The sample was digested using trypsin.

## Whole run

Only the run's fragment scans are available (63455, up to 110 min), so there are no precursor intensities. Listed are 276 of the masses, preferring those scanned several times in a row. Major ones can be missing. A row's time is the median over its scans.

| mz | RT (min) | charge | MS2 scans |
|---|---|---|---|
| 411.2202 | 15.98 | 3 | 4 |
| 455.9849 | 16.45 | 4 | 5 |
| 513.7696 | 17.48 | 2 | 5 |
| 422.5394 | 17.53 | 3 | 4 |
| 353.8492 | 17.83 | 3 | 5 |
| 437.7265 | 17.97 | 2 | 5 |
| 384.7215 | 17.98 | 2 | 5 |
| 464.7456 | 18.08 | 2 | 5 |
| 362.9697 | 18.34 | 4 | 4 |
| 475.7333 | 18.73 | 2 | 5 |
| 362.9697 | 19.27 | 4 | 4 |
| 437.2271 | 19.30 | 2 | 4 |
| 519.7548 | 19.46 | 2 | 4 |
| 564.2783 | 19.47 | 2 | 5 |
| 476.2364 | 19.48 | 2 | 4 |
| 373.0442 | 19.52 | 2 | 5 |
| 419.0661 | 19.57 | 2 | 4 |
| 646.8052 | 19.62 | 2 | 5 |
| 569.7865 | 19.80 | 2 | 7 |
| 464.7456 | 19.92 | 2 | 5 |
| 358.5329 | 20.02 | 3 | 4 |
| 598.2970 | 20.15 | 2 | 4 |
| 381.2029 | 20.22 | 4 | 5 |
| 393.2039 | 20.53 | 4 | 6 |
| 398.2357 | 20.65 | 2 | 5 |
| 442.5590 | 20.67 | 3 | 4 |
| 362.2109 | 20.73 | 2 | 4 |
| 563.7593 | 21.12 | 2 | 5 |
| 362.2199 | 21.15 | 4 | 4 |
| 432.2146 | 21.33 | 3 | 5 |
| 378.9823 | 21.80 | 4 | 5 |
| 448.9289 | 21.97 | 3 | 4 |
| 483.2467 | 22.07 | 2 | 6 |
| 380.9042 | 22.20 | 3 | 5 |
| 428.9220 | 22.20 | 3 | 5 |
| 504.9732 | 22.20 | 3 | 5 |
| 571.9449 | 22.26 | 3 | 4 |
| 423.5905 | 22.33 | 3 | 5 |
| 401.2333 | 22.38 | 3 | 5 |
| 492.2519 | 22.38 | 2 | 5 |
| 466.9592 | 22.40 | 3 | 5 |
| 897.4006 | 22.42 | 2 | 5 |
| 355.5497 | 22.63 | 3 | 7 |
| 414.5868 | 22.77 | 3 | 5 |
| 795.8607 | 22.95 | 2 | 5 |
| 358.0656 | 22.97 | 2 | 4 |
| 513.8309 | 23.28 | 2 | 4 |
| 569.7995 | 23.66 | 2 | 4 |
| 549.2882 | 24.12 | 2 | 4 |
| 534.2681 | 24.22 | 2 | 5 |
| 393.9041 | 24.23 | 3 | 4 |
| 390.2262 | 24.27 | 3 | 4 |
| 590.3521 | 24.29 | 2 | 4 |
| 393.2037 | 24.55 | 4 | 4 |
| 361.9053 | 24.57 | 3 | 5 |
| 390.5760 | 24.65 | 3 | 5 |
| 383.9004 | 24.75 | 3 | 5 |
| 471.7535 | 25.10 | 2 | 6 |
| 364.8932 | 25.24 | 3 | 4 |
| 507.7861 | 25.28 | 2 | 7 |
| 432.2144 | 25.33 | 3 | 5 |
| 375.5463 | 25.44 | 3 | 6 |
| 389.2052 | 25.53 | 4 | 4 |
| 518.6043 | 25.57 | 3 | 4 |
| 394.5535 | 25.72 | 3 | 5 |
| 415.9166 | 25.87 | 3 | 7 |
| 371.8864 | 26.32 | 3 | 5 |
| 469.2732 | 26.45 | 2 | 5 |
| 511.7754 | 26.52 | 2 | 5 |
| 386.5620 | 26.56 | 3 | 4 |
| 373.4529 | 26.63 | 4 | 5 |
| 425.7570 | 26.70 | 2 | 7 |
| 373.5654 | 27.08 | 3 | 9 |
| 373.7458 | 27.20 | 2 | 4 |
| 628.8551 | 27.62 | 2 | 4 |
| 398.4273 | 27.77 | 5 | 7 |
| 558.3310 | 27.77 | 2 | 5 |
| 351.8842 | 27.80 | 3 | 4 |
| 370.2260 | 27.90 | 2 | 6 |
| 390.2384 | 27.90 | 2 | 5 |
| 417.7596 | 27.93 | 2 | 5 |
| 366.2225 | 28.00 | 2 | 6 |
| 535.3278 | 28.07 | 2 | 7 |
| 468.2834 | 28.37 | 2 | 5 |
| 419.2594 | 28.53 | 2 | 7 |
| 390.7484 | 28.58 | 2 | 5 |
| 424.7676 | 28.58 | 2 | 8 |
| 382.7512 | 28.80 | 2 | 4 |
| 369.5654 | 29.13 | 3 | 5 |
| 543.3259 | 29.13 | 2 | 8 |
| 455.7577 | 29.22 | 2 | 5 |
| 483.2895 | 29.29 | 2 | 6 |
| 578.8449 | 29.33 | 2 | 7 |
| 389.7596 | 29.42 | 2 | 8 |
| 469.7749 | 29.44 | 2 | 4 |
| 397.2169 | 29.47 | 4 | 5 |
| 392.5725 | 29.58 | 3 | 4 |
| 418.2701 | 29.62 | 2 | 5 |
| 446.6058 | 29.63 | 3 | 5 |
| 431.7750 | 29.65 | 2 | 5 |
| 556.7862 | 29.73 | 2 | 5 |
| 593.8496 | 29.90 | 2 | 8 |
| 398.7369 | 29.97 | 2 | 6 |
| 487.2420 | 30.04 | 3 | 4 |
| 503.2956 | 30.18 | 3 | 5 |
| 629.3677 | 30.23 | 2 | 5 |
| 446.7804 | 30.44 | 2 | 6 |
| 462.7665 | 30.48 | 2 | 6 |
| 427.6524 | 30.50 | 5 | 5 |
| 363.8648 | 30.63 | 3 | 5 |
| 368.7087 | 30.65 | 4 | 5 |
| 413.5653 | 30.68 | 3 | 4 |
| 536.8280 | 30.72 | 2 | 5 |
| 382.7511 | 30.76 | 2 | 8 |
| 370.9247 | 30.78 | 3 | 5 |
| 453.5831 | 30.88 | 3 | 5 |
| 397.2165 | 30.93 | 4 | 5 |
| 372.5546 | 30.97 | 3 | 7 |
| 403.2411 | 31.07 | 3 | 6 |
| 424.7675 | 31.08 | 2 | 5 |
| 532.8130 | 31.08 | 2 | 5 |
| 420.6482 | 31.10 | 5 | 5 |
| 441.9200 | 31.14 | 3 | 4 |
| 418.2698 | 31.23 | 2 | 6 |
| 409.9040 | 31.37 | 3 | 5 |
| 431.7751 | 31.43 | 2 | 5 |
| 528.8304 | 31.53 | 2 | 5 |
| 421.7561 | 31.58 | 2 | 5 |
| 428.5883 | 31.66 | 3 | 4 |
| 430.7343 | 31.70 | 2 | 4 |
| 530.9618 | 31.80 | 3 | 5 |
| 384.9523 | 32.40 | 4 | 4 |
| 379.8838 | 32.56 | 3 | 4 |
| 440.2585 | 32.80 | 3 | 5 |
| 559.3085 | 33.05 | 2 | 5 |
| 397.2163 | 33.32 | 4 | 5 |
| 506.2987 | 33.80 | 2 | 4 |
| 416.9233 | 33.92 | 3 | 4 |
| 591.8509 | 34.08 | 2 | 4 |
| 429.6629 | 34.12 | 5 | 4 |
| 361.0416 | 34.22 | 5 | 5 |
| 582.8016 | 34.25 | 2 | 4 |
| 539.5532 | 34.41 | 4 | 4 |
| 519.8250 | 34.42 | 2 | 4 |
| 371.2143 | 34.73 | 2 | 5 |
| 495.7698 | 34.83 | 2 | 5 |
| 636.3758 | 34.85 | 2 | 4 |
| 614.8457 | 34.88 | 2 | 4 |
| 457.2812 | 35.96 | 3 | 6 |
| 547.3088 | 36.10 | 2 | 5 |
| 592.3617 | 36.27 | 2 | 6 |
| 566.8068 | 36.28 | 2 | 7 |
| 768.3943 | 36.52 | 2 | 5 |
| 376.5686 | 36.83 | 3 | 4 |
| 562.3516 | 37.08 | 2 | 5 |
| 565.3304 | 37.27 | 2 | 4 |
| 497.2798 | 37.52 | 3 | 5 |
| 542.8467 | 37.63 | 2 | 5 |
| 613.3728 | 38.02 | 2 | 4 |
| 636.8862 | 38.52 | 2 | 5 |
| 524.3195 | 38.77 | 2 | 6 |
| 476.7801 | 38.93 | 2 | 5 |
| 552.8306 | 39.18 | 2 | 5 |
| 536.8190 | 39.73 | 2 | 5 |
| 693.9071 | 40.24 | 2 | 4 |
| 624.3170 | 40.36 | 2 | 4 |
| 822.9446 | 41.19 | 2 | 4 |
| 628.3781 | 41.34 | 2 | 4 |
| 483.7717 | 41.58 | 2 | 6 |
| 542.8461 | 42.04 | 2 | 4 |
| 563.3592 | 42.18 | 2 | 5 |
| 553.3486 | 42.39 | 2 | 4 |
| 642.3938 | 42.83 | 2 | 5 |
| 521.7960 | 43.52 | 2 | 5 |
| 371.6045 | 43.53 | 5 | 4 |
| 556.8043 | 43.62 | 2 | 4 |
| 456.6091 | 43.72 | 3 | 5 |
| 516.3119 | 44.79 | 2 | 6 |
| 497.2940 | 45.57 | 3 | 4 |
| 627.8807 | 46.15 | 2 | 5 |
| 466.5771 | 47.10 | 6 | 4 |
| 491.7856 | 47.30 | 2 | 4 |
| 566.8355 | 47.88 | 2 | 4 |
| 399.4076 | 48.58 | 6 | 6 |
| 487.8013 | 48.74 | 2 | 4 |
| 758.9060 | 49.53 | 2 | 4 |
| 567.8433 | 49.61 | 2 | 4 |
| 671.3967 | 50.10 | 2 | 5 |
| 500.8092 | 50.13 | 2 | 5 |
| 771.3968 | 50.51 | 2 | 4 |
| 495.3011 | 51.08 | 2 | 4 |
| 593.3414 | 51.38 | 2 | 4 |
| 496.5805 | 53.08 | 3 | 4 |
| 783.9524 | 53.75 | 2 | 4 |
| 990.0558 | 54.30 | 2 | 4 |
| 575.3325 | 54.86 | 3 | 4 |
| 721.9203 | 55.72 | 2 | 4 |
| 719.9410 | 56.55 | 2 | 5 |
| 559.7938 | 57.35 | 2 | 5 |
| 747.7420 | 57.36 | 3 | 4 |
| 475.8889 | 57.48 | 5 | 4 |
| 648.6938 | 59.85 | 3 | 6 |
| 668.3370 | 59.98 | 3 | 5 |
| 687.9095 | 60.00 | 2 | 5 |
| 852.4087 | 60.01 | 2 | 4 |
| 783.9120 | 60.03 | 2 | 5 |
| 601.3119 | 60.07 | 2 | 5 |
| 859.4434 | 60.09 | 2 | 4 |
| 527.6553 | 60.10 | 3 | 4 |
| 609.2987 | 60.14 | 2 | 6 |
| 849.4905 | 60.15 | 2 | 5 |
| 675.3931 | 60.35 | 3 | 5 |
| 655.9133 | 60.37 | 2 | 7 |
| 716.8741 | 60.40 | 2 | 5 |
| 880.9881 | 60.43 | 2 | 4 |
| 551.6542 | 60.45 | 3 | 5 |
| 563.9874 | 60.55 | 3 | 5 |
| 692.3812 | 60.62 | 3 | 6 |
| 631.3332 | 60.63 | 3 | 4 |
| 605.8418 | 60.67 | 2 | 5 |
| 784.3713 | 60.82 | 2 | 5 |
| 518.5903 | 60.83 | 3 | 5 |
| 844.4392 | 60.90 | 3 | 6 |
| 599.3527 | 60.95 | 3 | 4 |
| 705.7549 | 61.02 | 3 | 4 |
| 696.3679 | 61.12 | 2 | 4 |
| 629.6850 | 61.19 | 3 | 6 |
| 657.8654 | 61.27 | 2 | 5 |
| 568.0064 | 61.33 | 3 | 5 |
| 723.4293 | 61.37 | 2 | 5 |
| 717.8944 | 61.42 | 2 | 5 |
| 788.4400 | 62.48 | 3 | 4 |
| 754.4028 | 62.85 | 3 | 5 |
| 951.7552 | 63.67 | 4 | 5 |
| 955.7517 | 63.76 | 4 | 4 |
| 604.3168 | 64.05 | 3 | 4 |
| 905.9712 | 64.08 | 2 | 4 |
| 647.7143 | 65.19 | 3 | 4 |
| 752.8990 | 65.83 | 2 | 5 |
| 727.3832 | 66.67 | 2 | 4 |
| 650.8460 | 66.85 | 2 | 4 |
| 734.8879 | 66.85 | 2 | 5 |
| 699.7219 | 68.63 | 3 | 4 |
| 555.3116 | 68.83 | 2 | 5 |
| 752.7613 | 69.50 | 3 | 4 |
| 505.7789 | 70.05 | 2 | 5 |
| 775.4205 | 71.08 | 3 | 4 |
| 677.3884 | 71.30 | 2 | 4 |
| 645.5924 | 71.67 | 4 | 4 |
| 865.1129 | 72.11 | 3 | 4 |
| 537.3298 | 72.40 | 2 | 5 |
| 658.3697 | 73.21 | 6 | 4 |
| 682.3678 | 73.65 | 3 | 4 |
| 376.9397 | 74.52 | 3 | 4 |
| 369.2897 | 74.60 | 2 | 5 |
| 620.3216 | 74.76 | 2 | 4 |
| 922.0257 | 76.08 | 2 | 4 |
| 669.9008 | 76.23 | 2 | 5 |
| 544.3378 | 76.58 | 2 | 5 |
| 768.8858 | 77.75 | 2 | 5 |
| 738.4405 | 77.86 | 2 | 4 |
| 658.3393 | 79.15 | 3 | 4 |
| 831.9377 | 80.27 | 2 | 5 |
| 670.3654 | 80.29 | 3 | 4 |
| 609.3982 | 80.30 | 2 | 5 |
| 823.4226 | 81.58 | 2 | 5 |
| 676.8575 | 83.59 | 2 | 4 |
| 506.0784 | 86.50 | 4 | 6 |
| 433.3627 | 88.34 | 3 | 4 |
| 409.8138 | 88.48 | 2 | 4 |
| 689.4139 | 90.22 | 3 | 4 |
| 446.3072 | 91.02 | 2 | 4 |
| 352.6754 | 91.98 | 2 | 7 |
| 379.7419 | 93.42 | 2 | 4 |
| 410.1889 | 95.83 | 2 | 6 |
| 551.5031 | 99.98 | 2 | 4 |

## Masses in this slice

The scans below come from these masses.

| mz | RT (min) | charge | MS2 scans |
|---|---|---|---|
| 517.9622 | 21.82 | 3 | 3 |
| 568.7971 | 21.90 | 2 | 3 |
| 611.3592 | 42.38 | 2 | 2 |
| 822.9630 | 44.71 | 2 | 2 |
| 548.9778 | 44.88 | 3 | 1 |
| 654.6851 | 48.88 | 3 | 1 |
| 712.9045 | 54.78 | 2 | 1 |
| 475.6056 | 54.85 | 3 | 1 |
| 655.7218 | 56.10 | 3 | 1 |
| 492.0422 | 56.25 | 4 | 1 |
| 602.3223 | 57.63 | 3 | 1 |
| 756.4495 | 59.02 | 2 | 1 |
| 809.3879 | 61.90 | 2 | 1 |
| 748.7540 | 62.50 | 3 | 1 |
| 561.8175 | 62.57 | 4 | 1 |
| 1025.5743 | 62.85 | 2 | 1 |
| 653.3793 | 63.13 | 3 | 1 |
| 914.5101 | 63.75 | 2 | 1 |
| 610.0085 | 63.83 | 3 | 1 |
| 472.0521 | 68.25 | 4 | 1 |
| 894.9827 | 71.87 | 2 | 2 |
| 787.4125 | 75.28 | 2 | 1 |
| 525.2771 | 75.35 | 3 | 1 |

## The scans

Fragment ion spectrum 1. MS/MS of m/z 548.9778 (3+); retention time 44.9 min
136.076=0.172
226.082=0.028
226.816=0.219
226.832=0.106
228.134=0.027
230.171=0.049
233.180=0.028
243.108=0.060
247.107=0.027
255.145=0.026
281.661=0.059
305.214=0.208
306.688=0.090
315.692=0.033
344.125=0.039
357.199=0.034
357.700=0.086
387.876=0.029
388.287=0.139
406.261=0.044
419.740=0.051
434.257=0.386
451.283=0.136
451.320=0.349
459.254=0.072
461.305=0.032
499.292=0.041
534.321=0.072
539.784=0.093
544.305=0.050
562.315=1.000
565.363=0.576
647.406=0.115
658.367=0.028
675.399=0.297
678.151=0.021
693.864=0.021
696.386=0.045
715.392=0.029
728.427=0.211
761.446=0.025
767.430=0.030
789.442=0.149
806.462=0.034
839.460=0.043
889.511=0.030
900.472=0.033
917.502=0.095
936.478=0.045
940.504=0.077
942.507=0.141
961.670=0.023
Peak identities: 451.32 [y1 +K(+304.21)] | 565.36 [y2 +N] | 728.43 [y3 +Y] | 434.26 [b1 +(+304.21)-E] | 562.32 [b2 +Q] | 675.40 [b3 +I] | 789.44 [b4 +N] | 917.50 [b5 +Q] | 839.46 [y4-NH3] | 544.31 [b2-H2O] | 658.37 [b3-NH3] | 900.47 [b5-NH3] | 406.26 [a1] | 534.32 [a2] | 647.41 [a3] | 761.45 [a4] | 889.51 [a5] | 228.13 [int. IN] | 243.11 [int. NQ] | 136.08 [immonium Y] | 305.21 [whole tag]
Proposed peptide: (+304.21)-EQINQYNK(+304.21) (confidence 0.99)

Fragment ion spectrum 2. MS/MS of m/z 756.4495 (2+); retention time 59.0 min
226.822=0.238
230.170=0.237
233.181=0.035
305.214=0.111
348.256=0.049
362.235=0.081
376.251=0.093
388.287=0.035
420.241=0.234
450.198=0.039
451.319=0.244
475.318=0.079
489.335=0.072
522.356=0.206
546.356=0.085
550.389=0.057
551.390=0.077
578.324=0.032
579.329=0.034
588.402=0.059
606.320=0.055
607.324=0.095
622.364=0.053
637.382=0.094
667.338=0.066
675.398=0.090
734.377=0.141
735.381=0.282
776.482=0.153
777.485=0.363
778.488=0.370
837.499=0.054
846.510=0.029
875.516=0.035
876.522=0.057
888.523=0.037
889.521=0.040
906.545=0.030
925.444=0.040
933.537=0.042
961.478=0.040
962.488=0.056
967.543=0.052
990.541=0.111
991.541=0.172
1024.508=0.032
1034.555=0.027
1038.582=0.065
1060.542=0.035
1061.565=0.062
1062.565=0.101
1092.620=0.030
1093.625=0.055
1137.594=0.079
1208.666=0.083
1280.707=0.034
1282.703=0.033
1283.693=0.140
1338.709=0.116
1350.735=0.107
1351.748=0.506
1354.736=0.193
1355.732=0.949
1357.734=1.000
Peak identities: 451.32 [y1 +K(+304.21)] | 522.36 [y2 +A] | 637.38 [y3 +D] | 837.50 [y5 +SI] | 362.24 [b1 +(+304.21)-G] | 475.32 [b2 +L] | 546.36 [b3 +A] | 675.40 [b4 +E] | 875.52 [b6 +SI] | 990.54 [b7 +D] | 305.21 [whole tag]
Proposed peptide: (+304.21)-GLAESIDAK(+304.21) (confidence 0.45); alternatively (+304.21)-GLAESLDAK(+304.21) (confidence 0.45)
Mass alone cannot separate the I and L versions.

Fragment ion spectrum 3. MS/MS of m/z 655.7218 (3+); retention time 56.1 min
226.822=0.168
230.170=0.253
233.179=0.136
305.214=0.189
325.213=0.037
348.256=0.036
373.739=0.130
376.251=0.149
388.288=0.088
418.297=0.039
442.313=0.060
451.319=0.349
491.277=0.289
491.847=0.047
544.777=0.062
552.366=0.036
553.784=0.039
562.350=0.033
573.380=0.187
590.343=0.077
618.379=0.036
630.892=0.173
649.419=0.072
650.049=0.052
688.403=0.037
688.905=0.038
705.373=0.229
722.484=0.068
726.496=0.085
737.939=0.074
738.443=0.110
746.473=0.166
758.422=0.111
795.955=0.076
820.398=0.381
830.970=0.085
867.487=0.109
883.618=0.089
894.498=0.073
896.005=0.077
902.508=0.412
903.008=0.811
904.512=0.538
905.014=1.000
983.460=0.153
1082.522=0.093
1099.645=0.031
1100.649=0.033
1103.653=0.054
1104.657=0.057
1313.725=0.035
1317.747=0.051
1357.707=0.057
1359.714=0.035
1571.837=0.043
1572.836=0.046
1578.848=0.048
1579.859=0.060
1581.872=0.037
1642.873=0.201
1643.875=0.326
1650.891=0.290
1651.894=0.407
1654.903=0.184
Peak identities: 451.32 [y1 +K(+304.21)] | 883.62 [y2 +K(+304.21)] | 442.31 [y2 2+] | 491.85 [y3 2+ +V] | 573.38 [y4 2+ +Y] | 630.89 [y5 2+ +D] | 688.40 [y6 2+ +D] | 737.94 [y7 2+ +V] | 376.25 [b1 +(+304.21)-A] | 491.28 [b2 +D] | 590.34 [b3 +V] | 705.37 [b4 +D] | 820.40 [b5 +D] | 983.46 [b6 +Y] | 1082.52 [b7 +V] | 348.26 [a1] | 562.35 [a3] | 650.05 [parent-NH3 3+] | 305.21 [whole tag] | 688.91 [y6 2+ M+1] | 738.44 [y7 2+ M+1]
Proposed peptide: (+304.21)-ADVDDYVK(+304.21)K(+304.21) (confidence 0.99)

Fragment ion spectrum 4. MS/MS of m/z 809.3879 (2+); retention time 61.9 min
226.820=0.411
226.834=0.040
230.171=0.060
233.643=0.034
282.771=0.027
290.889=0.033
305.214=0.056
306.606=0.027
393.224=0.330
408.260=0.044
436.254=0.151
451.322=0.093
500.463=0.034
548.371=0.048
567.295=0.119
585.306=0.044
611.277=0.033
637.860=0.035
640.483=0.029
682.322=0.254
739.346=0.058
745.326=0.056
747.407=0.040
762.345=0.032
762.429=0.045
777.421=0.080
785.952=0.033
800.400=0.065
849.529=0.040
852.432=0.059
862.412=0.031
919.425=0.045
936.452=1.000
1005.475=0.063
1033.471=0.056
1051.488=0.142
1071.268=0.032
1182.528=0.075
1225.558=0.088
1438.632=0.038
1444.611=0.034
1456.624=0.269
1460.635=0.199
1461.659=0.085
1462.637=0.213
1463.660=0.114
Peak identities: 393.22 [y3 +FAR] | 936.45 [y10] | 1051.49 [y11 +N(+0.98)] | 1182.53 [y12 +M] | 436.25 [b1 +(+304.21)-M] | 567.30 [b2 +M] | 682.32 [b3 +N(+0.98)] | 739.35 [b4 +G] | 852.43 [b5 +I] | 1225.56 [b10] | 862.41 [y9-NH3] | 919.43 [y10-NH3] | 1033.47 [y11-H2O] | 408.26 [a1] | 305.21 [whole tag]
Proposed peptide: (+304.21)-MMN(+0.98)GIGGSGDFAR (confidence 0.99)

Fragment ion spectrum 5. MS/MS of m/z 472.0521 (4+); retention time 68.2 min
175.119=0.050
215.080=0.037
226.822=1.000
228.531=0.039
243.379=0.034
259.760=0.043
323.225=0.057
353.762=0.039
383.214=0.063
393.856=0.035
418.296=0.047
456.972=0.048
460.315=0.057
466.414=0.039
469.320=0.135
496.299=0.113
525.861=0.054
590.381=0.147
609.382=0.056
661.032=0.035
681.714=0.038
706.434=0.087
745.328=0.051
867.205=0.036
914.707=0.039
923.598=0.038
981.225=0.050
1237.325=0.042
Peak identities: 175.12 [y1 +R] | 383.21 [y3 +AH] | 496.30 [y4 +I] | 609.38 [y5 +L] | 706.43 [y6 +P] | 469.32 [b3 2+ +(+304.21)-K(+304.21)LS] | 525.86 [b4 2+ +L] | 590.38 [b5 2+ +E] | 460.32 [b3-H2O 2+]
Proposed peptide: (+304.21)-K(+304.21)LSLEPLIAHR (confidence 0.99)

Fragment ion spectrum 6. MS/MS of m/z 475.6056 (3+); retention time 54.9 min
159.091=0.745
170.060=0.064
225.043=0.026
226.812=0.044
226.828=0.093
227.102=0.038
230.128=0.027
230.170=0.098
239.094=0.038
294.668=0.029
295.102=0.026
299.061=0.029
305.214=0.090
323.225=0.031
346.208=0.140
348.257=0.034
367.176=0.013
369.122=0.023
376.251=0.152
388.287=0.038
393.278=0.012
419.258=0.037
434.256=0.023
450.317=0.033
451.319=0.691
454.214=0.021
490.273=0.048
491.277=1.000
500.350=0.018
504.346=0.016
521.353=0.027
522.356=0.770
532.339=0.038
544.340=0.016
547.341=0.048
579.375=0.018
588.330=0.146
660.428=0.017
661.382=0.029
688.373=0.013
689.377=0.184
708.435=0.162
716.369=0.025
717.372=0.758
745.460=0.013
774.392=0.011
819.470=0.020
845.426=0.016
Peak identities: 451.32 [y1 +K(+304.21)] | 522.36 [y2 +A] | 708.44 [y3 +W] | 376.25 [b1 +(+304.21)-A] | 491.28 [b2 +D] | 588.33 [b3 +P] | 717.37 [b4 +E] | 504.35 [y2-H2O] | 346.21 [y3-NH3 2+] | 819.47 [y4-H2O] | 348.26 [a1] | 689.38 [a4] | 227.10 [int. PE] | 159.09 [immonium W] | 305.21 [whole tag]
Proposed peptide: (+304.21)-ADPEWAK(+304.21) (confidence 0.99)

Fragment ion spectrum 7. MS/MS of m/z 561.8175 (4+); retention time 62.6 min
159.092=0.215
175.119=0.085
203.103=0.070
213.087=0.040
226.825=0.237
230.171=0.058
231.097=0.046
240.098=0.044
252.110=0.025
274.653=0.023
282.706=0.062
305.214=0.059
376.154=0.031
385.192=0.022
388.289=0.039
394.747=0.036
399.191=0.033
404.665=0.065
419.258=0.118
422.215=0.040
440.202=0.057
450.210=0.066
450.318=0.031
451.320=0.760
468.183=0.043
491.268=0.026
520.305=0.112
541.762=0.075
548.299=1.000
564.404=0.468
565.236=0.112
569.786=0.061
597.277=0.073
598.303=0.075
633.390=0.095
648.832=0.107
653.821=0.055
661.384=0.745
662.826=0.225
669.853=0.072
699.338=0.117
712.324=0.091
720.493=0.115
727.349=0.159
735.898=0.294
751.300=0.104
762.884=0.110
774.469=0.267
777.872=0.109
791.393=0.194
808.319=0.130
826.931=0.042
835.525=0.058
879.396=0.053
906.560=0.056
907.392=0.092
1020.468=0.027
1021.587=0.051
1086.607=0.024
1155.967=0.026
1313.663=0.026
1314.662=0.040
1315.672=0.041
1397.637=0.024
Peak identities: 451.32 [y1 +K(+304.21)] | 564.40 [y2 +L] | 282.71 [y2 2+] | 720.49 [y4 +GV] | 835.53 [y5 +D] | 906.56 [y6 +A] | 1021.59 [y7 +D] | 735.90 [y12 2+] | 419.26 [b1 +(+304.21)-N] | 548.30 [b2 +E] | 661.38 [b3 +I] | 774.47 [b4 +I] | 1086.61 [b8] | 669.85 [b10 2+ +HD] | 762.88 [b12 2+ +AD] | 791.39 [b13 2+ +G] | 520.31 [a2] | 633.39 [a3] | 252.11 [int. GGH] | 450.21 [int. PTGGH] | 565.24 [int. PTGGHD] | 305.21 [whole tag]
Proposed peptide: (+304.21)-NEIIPTGGHDADGVLK(+304.21) (confidence 0.99)

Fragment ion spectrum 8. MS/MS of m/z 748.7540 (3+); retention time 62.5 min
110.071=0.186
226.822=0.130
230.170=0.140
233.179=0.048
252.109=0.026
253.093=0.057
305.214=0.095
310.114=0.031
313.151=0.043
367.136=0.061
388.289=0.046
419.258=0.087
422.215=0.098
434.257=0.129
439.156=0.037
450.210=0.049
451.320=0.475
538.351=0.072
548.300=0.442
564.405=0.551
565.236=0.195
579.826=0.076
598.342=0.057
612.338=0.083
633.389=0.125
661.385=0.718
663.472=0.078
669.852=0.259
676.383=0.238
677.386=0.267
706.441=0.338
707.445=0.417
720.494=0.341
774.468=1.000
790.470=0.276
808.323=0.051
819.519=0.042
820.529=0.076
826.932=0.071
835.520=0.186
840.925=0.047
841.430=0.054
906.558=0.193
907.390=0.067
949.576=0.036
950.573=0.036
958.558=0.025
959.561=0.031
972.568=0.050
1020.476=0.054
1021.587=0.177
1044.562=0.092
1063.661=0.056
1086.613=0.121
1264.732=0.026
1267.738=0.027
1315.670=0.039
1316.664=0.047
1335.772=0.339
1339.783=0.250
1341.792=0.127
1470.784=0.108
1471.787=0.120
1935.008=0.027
Same neutral mass as scan 7, at another charge and at about the same time. Recurring here: that scan's b8, b10 2+, y1, y2, y4, y5, y6 and y7.
Peak identities: 451.32 [y1 +K(+304.21)] | 564.41 [y2 +L] | 663.47 [y3 +V] | 720.49 [y4 +G] | 835.52 [y5 +D] | 906.56 [y6 +A] | 1021.59 [y7 +D] | 579.83 [y8 2+ +H] | 1470.78 [y12] | 419.26 [b1 +(+304.21)-N] | 548.30 [b2 +E] | 661.39 [b3 +I] | 774.47 [b4 +I] | 972.57 [b6 +PT] | 1086.61 [b8 +GG] | 612.34 [b9 2+ +H] | 669.85 [b10 2+ +D] | 840.93 [b14 2+] | 633.39 [a3] | 252.11 [int. GGH] | 253.09 [int. HD] | 310.11 [int. GHD] | 313.15 [int. PTGG] | 367.14 [int. GGHD] | 439.16 [int. HDAD] | 450.21 [int. PTGGH] | 565.24 [int. PTGGHD] | 110.07 [immonium H] | 305.21 [whole tag] | 841.43 [b14 2+ M+1] | 1471.79 [y12 M+1]
Proposed peptide: (+304.21)-NEIIPTGGHDADGVLK(+304.21) (confidence 0.99)

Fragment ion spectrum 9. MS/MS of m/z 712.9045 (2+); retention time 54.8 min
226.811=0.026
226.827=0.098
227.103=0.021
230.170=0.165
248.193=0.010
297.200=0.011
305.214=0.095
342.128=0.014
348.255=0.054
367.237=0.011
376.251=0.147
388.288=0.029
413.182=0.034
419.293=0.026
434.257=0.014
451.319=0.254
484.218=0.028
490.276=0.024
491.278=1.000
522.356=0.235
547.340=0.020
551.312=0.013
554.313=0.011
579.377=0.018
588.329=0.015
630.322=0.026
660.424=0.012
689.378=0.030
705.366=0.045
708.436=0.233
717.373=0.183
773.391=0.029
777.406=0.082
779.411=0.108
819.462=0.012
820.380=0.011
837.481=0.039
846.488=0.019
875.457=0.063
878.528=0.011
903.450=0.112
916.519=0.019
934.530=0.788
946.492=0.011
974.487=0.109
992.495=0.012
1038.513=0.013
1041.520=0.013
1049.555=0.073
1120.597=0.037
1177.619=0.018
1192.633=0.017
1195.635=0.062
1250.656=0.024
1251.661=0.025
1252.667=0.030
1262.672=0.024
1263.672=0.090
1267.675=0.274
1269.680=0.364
Same neutral mass as scan 6, in a different charge state and at about the same time. Recurring here: scan 6's b1, b2, b3, b4, y1, y2 and y3.
Peak identities: 451.32 [y1 +K(+304.21)] | 522.36 [y2 +A] | 708.44 [y3 +W] | 837.48 [y4 +E] | 934.53 [y5 +P] | 1049.56 [y6 +D] | 376.25 [b1 +(+304.21)-A] | 491.28 [b2 +D] | 588.33 [b3 +P] | 717.37 [b4 +E] | 903.45 [b5 +W] | 974.49 [b6 +A] | 819.46 [y4-H2O] | 916.52 [y5-H2O] | 348.26 [a1] | 689.38 [a4] | 875.46 [a5] | 946.49 [a6] | 227.10 [int. PE] | 342.13 [int. DPE] | 413.18 [int. PEW] | 484.22 [int. PEWA] | 305.21 [whole tag]
Proposed peptide: (+304.21)-ADPEWAK(+304.21) (confidence 0.99)
Likely interfering peptide: (+304.21)-EIIADGAK(+304.21)/2 at m/z 712.93, with 547.34 [b2] | 579.38 [y3] | 660.42 [b3] | 846.49 [b5] | 878.53 [y6]

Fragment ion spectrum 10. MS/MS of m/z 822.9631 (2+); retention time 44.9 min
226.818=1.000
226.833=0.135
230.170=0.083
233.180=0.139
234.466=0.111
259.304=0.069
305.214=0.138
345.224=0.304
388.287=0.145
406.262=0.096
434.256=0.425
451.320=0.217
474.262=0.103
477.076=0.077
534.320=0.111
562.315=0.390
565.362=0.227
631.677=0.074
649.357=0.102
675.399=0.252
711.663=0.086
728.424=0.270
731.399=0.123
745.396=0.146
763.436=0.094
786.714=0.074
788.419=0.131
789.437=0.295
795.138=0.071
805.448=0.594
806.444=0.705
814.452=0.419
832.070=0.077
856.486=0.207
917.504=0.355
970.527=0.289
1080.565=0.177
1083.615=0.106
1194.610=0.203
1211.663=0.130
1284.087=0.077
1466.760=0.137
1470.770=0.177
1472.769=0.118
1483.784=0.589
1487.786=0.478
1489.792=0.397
The same neutral mass as scan 1, at another charge and at about the same time. Shared peaks include that scan's b1, b2, b3, b4, b5, y1, y2 and y3.
Peak identities: 451.32 [y1 +K(+304.21)] | 565.36 [y2 +N] | 728.42 [y3 +Y] | 856.49 [y4 +Q] | 970.53 [y5 +N] | 1083.62 [y6 +I] | 1211.66 [y7 +Q] | 434.26 [b1 +(+304.21)-E] | 562.32 [b2 +Q] | 675.40 [b3 +I] | 789.44 [b4 +N] | 917.50 [b5 +Q] | 1080.57 [b6 +Y] | 1194.61 [b7 +N] | 406.26 [a1] | 534.32 [a2] | 814.45 [parent-NH3 2+] | 305.21 [whole tag]
Proposed peptide: (+304.21)-EQINQYNK(+304.21) (confidence 0.99)

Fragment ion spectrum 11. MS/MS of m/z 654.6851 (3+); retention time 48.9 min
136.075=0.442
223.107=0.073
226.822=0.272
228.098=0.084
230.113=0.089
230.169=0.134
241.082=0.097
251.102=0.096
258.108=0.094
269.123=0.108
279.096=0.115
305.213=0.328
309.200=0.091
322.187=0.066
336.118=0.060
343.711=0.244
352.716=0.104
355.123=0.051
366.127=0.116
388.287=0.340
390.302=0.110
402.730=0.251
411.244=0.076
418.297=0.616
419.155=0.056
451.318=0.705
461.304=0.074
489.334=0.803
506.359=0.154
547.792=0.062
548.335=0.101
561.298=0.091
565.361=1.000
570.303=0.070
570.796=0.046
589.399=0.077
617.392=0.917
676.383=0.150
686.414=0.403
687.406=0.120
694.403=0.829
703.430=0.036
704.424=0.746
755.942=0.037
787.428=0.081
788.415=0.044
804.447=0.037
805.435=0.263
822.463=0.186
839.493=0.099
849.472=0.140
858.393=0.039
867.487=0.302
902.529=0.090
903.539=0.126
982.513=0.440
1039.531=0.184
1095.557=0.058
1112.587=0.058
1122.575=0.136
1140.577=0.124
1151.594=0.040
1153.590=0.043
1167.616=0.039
Peak identities: 451.32 [y1 +K(+304.21)] | 565.36 [y2 +N] | 694.40 [y3 +E] | 822.46 [y4 +Q] | 1095.56 [y7 +DGT] | 418.30 [b1 +(+304.21)-L] | 489.33 [b2 +A] | 617.39 [b3 +Q] | 704.42 [b4 +S] | 867.49 [b5 +Y] | 982.51 [b6 +D] | 1039.53 [b7 +G] | 1140.58 [b8 +T] | 548.34 [y2-NH3] | 804.45 [y4-H2O] | 805.44 [y4-NH3] | 402.73 [y4-H2O 2+] | 686.41 [b4-H2O] | 849.47 [b5-H2O] | 1122.58 [b8-H2O] | 390.30 [a1] | 589.40 [a3] | 839.49 [a5] | 1112.59 [a8] | 223.11 [int. SY-CO] | 230.11 [int. TQ] | 251.10 [int. SY] | 258.11 [int. QE] | 279.10 [int. YD] | 336.12 [int. YDG] | 366.13 [int. SYD] | 136.08 [immonium Y] | 305.21 [whole tag]
Proposed peptide: (+304.21)-LAQSYDGTQENK(+304.21) (confidence 0.99)

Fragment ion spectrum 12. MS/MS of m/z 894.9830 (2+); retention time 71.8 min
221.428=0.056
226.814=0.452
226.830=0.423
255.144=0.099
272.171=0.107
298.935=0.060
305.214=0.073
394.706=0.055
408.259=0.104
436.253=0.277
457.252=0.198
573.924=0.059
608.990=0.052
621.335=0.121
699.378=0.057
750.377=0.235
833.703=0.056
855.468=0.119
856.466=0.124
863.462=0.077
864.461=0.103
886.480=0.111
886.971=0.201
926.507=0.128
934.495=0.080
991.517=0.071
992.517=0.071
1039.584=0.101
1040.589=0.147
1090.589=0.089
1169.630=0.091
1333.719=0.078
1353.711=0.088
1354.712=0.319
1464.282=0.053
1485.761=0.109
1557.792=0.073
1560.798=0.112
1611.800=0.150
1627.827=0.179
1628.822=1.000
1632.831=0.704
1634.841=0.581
Peak identities: 272.17 [y2 +PR] | 457.25 [y4 +AN] | 699.38 [y6 +IE] | 855.47 [y8 +GV] | 926.51 [y9 +A] | 1039.58 [y10 +I] | 1353.71 [y13 +GQE] | 436.25 [b1 +(+304.21)-M] | 621.34 [b3 +GQ] | 750.38 [b4 +E] | 863.46 [b5 +I] | 934.50 [b6 +A] | 991.52 [b7 +G] | 1090.59 [b8 +V] | 255.14 [y2-NH3] | 408.26 [a1] | 305.21 [whole tag] | 856.47 [y8 M+1] | 992.52 [b7 M+1]
Proposed peptide: (+304.21)-MGQEIAGVIEANPR (confidence 0.99)

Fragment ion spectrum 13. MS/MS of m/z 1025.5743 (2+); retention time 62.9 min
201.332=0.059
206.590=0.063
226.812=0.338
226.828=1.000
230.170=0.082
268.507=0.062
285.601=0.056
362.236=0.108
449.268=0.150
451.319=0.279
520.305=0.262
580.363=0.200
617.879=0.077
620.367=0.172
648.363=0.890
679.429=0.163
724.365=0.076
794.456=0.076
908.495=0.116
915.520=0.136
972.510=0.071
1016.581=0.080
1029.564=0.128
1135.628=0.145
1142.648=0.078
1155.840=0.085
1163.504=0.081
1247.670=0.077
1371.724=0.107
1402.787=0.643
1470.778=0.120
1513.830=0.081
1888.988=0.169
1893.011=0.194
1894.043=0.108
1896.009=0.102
Peak identities: 451.32 [y1 +K(+304.21)] | 580.36 [y2 +E] | 679.43 [y3 +V] | 794.46 [y4 +D] | 908.50 [y5 +N] | 1135.63 [y7 +NL] | 1402.79 [y10 +PGL] | 362.24 [b1 +(+304.21)-G] | 449.27 [b2 +S] | 520.31 [b3 +A] | 648.36 [b4 +Q] | 915.52 [b7 +PGL] | 1029.56 [b8 +N] | 1142.65 [b9 +L] | 1371.72 [b11 +ND] | 1470.78 [b12 +V] | 1513.83 [y11-NH3] | 620.37 [a4]
Proposed peptide: (+304.21)-GSAQPGLNLNDVEK(+304.21) (confidence 0.99)

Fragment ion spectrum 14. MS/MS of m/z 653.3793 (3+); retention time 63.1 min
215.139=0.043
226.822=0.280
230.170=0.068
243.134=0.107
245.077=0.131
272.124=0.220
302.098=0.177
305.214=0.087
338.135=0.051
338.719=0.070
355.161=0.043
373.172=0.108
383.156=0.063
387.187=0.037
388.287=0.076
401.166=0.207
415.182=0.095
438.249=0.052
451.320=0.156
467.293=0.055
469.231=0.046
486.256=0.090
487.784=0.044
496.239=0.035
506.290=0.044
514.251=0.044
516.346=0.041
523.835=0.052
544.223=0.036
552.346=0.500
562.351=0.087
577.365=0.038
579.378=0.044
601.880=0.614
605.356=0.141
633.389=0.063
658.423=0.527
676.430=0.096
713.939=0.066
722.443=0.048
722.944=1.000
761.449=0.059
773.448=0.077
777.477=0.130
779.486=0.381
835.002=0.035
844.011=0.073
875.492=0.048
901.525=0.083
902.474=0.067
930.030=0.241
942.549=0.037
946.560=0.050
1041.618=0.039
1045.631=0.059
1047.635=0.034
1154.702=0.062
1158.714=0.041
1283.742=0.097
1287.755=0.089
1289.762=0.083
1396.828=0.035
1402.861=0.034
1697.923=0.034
Peak identities: 451.32 [y1 +K(+304.21)] | 579.38 [y2 +Q] | 777.48 [y4 +PT] | 467.29 [y5 2+ +R] | 523.84 [y6 2+ +I] | 552.35 [y7 2+ +G] | 601.88 [y8 2+ +V] | 658.42 [y9 2+ +I] | 722.94 [y10 2+ +E] | 779.49 [y11 2+ +I] | 844.01 [y12 2+ +E] | 901.53 [y13 2+ +D] | 930.03 [y14 2+ +G] | 272.12 [b3 +VGD] | 401.17 [b4 +E] | 514.25 [b5 +I] | 562.35 [y2-NH3] | 713.94 [y10-H2O 2+] | 835.00 [y12-H2O 2+] | 383.16 [b4-H2O] | 496.24 [b5-H2O] | 373.17 [a4] | 486.26 [a5] | 215.14 [int. EI-CO] | 243.13 [int. EI] | 245.08 [int. DE] | 302.10 [int. GDE] | 415.18 [int. GDEI] | 305.21 [whole tag]
Proposed peptide: VGDEIEIVGIRPTQK(+304.21) (confidence 0.98)

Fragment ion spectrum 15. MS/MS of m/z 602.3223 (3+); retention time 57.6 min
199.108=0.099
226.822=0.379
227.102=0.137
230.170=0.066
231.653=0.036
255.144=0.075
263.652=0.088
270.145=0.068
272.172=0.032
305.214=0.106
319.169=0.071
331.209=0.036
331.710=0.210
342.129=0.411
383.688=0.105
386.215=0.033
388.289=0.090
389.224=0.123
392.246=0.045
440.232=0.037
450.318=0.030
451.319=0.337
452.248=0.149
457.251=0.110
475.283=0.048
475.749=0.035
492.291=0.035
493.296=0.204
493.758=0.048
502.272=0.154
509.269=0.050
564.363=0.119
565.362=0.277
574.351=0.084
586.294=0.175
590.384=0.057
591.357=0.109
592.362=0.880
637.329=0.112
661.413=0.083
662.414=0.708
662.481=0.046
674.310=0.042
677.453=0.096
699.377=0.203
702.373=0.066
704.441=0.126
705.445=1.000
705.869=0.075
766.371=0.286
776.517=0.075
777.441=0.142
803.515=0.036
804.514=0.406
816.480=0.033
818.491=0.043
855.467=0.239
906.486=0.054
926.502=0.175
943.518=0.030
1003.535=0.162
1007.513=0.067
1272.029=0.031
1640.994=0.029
Relative to scan 12, the neutral mass is about 15.99 Da heavier. Recurring here: that scan's y2, y4, y6, y8 and y9. Moved by the same mass: that scan's b1 to 452.25, b3 to 637.33, b4 to 766.37, b7 to 1007.51.
Peak identities: 272.17 [y2 +PR] | 386.22 [y3 +N] | 457.25 [y4 +A] | 586.29 [y5 +E] | 699.38 [y6 +I] | 855.47 [y8 +GV] | 926.50 [y9 +A] | 452.25 [b1 +(+304.21)-M(+15.99)] | 509.27 [b2 +G] | 637.33 [b3 +Q] | 766.37 [b4 +E] | 1007.51 [b7 +IAG] | 255.14 [y2-NH3] | 702.37 [b4-CH4SO] | 943.52 [b7-CH4SO] | 305.21 [whole tag]
Proposed peptide: (+304.21)-M(+15.99)GQEIAGVIEANPR (confidence 0.99)
Likely interfering peptide: (+304.21)-STVIVPEDPNK(+304.21)/3 at m/z 603.02, with 451.32 [y1] | 493.30 [b2] | 565.36 [y2] | 592.36 [b3] | 662.41 [y3] | 705.45 [b4] | 777.44 [y4] | 804.51 [b5] | 906.49 [y5] | 1003.54 [y6]

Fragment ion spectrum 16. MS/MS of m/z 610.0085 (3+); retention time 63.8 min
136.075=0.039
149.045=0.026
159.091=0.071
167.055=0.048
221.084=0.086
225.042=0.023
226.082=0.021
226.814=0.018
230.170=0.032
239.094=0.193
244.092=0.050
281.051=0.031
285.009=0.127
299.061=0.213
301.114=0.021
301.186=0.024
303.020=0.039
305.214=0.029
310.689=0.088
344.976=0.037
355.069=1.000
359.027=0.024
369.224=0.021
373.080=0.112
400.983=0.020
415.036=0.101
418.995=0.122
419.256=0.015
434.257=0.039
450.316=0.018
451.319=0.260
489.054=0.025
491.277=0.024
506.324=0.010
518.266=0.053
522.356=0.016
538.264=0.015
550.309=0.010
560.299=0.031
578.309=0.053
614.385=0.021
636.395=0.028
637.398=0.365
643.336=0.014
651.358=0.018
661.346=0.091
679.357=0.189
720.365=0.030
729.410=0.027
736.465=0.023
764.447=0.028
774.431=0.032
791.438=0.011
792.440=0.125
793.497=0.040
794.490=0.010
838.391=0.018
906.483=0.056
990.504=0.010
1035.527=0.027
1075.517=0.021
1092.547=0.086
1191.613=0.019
Peak identities: 451.32 [y1 +K(+304.21)] | 637.40 [y2 +W] | 736.47 [y3 +V] | 434.26 [b1 +(+304.21)-E] | 491.28 [b2 +G] | 578.31 [b3 +S] | 679.36 [b4 +T] | 792.44 [b5 +L] | 906.48 [b6 +N] | 1035.53 [b7 +E] | 1092.55 [b8 +G] | 1191.61 [b9 +V] | 310.69 [y2-NH3 2+] | 560.30 [b3-H2O] | 661.35 [b4-H2O] | 774.43 [b5-H2O] | 1075.52 [b8-NH3] | 550.31 [a3] | 651.36 [a4] | 764.45 [a5] | 301.11 [int. NEG] | 159.09 [immonium W] | 305.21 [whole tag]
Proposed peptide: (+304.21)-EGSTLNEGVWK(+304.21) (confidence 0.99)

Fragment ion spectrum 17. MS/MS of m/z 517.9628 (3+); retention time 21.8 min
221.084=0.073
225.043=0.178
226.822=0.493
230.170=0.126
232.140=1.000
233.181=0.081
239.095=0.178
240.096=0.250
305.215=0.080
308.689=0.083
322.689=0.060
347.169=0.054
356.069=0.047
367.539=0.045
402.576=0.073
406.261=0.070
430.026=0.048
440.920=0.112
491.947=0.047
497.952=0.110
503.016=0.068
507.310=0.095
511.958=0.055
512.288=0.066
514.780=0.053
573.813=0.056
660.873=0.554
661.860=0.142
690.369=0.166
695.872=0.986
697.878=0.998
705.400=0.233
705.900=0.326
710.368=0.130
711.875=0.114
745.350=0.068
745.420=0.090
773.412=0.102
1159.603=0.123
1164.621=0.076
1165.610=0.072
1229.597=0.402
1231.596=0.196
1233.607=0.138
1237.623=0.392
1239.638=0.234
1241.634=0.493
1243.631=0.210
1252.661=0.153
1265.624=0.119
Peak identities: 232.14 [y2 +GR] | 347.17 [y3 +D] | 573.81 [y7 2+] | 406.26 [b1 +(+304.21)-T] | 507.31 [b2 +T] | 322.69 [b3 2+ +H] | 773.41 [b4 +E] | 660.87 [b6 2+ +K(+304.21)D] | 514.78 [y6-NH3 2+] | 745.42 [a4] | 511.96 [parent-H2O 3+] | 512.29 [parent-NH3 3+] | 305.22 [whole tag]
Proposed peptide: (+304.21)-TTHEK(+304.21)DGR (confidence 0.99)

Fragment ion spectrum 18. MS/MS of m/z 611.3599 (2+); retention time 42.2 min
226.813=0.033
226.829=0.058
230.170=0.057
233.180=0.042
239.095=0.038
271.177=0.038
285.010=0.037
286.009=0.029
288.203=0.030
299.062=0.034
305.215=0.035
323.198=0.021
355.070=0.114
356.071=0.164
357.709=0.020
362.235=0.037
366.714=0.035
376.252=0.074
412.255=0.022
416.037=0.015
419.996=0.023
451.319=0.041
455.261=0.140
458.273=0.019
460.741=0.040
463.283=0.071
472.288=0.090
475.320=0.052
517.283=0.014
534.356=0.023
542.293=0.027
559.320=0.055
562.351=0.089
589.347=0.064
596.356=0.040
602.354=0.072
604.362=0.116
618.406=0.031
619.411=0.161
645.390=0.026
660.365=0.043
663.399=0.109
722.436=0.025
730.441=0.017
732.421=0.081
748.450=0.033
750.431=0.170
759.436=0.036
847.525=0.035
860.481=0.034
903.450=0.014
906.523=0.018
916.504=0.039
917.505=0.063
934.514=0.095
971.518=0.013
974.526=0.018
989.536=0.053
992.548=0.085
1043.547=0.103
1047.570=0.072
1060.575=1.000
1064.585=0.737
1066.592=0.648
Peak identities: 288.20 [y2 +LR] | 472.29 [y4 +PS] | 559.32 [y5 +S] | 660.37 [y6 +T] | 759.44 [y7 +V] | 860.48 [y8 +T] | 362.24 [b1 +(+304.21)-G] | 463.28 [b2 +T] | 562.35 [b3 +V] | 663.40 [b4 +T] | 750.43 [b5 +S] | 934.51 [b7 +PS] | 271.18 [y2-NH3] | 455.26 [y4-NH3] | 542.29 [y5-NH3] | 645.39 [b4-H2O] | 732.42 [b5-H2O] | 916.50 [b7-H2O] | 534.36 [a3] | 722.44 [a5] | 906.52 [a7] | 602.35 [parent-H2O 2+] | 305.22 [whole tag]
Proposed peptide: (+304.21)-GTVTSPSLR (confidence 0.99)

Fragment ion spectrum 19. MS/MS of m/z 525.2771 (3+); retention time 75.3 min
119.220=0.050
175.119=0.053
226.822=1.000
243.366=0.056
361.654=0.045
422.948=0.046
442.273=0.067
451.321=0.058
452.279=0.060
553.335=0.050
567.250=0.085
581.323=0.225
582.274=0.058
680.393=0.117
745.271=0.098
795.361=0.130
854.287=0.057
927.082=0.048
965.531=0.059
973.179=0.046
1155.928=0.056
Peak identities: 175.12 [y1 +R] | 567.25 [y4 +DNY] | 795.36 [y6 +DI] | 452.28 [b1 +(+304.21)-F] | 581.32 [b2 +E] | 680.39 [b3 +V]
Proposed peptide: (+304.21)-FEVVDIDNYR (confidence 0.99)

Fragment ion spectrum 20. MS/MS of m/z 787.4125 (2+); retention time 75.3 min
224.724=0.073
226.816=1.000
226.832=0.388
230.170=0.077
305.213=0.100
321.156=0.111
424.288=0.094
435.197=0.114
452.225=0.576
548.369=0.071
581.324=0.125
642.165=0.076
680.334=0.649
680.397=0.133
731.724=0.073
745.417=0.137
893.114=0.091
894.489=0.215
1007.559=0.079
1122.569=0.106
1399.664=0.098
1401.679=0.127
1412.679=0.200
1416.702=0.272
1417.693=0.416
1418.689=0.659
Peak identities: 452.23 [y3 +NYR] | 680.33 [y5 +ID] | 581.32 [b2 +(+304.21)-FE] | 680.40 [b3 +V] | 894.49 [b5 +VD] | 321.16 [y2-NH3] | 435.20 [y3-NH3] | 424.29 [a1] | 305.21 [whole tag]
Proposed peptide: (+304.21)-FEVVDIDNYR (confidence 0.99)

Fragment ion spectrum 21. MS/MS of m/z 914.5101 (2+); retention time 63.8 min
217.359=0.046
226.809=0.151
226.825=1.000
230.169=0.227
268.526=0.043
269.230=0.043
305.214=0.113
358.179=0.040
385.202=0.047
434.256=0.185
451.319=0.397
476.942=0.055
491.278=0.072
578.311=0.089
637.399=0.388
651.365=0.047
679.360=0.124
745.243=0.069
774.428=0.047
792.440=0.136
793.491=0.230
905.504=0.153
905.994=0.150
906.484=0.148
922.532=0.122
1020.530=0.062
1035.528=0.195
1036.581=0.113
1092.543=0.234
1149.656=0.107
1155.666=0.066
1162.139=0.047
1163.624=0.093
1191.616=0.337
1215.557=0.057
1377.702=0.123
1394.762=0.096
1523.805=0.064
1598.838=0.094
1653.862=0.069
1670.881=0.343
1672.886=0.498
The same neutral mass as scan 16, in a different charge state and at about the same time. Recurring here: that scan's b4, b5, b6, b7, b8, b9, y1 and y2.
Peak identities: 451.32 [y1 +K(+304.21)] | 637.40 [y2 +W] | 793.49 [y4 +GV] | 922.53 [y5 +E] | 1036.58 [y6 +N] | 1149.66 [y7 +L] | 1394.76 [y10 +GST] | 434.26 [b1 +(+304.21)-E] | 491.28 [b2 +G] | 578.31 [b3 +S] | 679.36 [b4 +T] | 792.44 [b5 +L] | 906.48 [b6 +N] | 1035.53 [b7 +E] | 1092.54 [b8 +G] | 1191.62 [b9 +V] | 1377.70 [b10 +W] | 774.43 [b5-H2O] | 651.37 [a4] | 1163.62 [a9] | 905.50 [parent-H2O 2+] | 905.99 [parent-NH3 2+] | 305.21 [whole tag]
Proposed peptide: (+304.21)-EGSTLNEGVWK(+304.21) (confidence 0.99)

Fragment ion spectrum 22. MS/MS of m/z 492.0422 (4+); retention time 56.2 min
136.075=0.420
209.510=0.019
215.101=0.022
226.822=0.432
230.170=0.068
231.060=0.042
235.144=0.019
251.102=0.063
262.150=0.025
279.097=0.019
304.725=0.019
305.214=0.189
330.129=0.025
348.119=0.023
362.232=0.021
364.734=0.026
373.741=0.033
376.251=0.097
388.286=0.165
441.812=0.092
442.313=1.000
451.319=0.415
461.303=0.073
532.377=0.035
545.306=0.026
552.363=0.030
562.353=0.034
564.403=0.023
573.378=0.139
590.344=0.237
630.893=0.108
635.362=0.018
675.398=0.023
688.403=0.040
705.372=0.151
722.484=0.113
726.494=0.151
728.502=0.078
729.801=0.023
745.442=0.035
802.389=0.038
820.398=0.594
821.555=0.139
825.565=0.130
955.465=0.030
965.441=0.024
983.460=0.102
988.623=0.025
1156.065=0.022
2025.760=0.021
The same neutral mass as scan 3, at another charge and at about the same time. Recurring here: scan 3's b4, b5, b6, y1, y2 2+, y4 2+, y5 2+ and y6 2+.
Peak identities: 451.32 [y1 +K(+304.21)] | 442.31 [y2 2+ +K(+304.21)] | 573.38 [y4 2+ +YV] | 630.89 [y5 2+ +D] | 688.40 [y6 2+ +D] | 376.25 [b1 +(+304.21)-A] | 590.34 [b3 +DV] | 705.37 [b4 +D] | 820.40 [b5 +D] | 983.46 [b6 +Y] | 802.39 [b5-H2O] | 965.44 [b6-H2O] | 562.35 [a3] | 955.47 [a6] | 215.10 [int. DV] | 231.06 [int. DD] | 251.10 [int. DY-CO] | 279.10 [int. DY] | 330.13 [int. DVD] | 532.38 [int. VK(+304.21)] | 136.08 [immonium Y] | 305.21 [whole tag]
Proposed peptide: (+304.21)-ADVDDYVK(+304.21)K(+304.21) (confidence 0.99)

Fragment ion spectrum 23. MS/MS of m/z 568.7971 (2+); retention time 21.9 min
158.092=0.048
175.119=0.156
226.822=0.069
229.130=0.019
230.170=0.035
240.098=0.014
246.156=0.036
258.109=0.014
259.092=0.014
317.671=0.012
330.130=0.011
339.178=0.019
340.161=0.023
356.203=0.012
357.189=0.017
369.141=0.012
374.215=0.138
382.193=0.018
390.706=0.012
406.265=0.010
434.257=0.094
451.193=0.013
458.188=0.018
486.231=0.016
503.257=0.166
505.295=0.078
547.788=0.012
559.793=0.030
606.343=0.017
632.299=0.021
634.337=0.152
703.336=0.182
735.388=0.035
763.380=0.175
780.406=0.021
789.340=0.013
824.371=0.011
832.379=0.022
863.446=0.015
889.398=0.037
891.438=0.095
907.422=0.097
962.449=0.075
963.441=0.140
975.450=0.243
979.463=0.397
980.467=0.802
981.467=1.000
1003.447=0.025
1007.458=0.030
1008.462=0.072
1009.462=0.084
Peak identities: 175.12 [y1 +R] | 246.16 [y2 +A] | 374.22 [y3 +Q] | 503.26 [y4 +E] | 632.30 [y5 +E] | 703.34 [y6 +A] | 434.26 [b1 +(+304.21)-E] | 505.30 [b2 +A] | 634.34 [b3 +E] | 763.38 [b4 +E] | 891.44 [b5 +Q] | 158.09 [y1-NH3] | 229.13 [y2-NH3] | 356.20 [y3-H2O] | 357.19 [y3-NH3] | 486.23 [y4-NH3] | 406.27 [a1] | 606.34 [a3] | 735.39 [a4] | 863.45 [a5] | 559.79 [parent-H2O 2+] | 330.13 [int. AEE] | 458.19 [int. AEEQ]
Proposed peptide: (+304.21)-EAEEQAR (confidence 0.99)

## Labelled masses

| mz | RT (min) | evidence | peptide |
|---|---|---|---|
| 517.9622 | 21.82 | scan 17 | (+304.21)-TTHEK(+304.21)DGR |
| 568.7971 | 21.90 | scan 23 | (+304.21)-EAEEQAR |
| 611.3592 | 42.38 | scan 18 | (+304.21)-GTVTSPSLR |
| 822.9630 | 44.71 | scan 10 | (+304.21)-EQINQYNK(+304.21) |
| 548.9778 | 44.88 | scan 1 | (+304.21)-EQINQYNK(+304.21) |
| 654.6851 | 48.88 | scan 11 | (+304.21)-LAQSYDGTQENK(+304.21) |
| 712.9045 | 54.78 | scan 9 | (+304.21)-ADPEWAK(+304.21) |
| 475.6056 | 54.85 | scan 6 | (+304.21)-ADPEWAK(+304.21) |
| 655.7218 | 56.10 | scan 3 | (+304.21)-ADVDDYVK(+304.21)K(+304.21) |
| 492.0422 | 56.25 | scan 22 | (+304.21)-ADVDDYVK(+304.21)K(+304.21) |
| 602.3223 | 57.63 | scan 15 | (+304.21)-M(+15.99)GQEIAGVIEANPR |
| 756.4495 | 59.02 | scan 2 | (+304.21)-GLAESIDAK(+304.21) (I or L uncertain) |
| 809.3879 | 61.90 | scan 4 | (+304.21)-MMN(+0.98)GIGGSGDFAR |
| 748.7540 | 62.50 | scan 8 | (+304.21)-NEIIPTGGHDADGVLK(+304.21) |
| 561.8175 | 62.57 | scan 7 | (+304.21)-NEIIPTGGHDADGVLK(+304.21) |
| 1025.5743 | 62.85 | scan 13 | (+304.21)-GSAQPGLNLNDVEK(+304.21) |
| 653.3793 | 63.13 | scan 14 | VGDEIEIVGIRPTQK(+304.21) |
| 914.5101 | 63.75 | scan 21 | (+304.21)-EGSTLNEGVWK(+304.21) |
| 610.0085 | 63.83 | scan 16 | (+304.21)-EGSTLNEGVWK(+304.21) |
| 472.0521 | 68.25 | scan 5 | (+304.21)-K(+304.21)LSLEPLIAHR |
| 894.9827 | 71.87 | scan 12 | (+304.21)-MGQEIAGVIEANPR |
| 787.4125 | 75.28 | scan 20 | (+304.21)-FEVVDIDNYR |
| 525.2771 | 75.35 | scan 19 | (+304.21)-FEVVDIDNYR |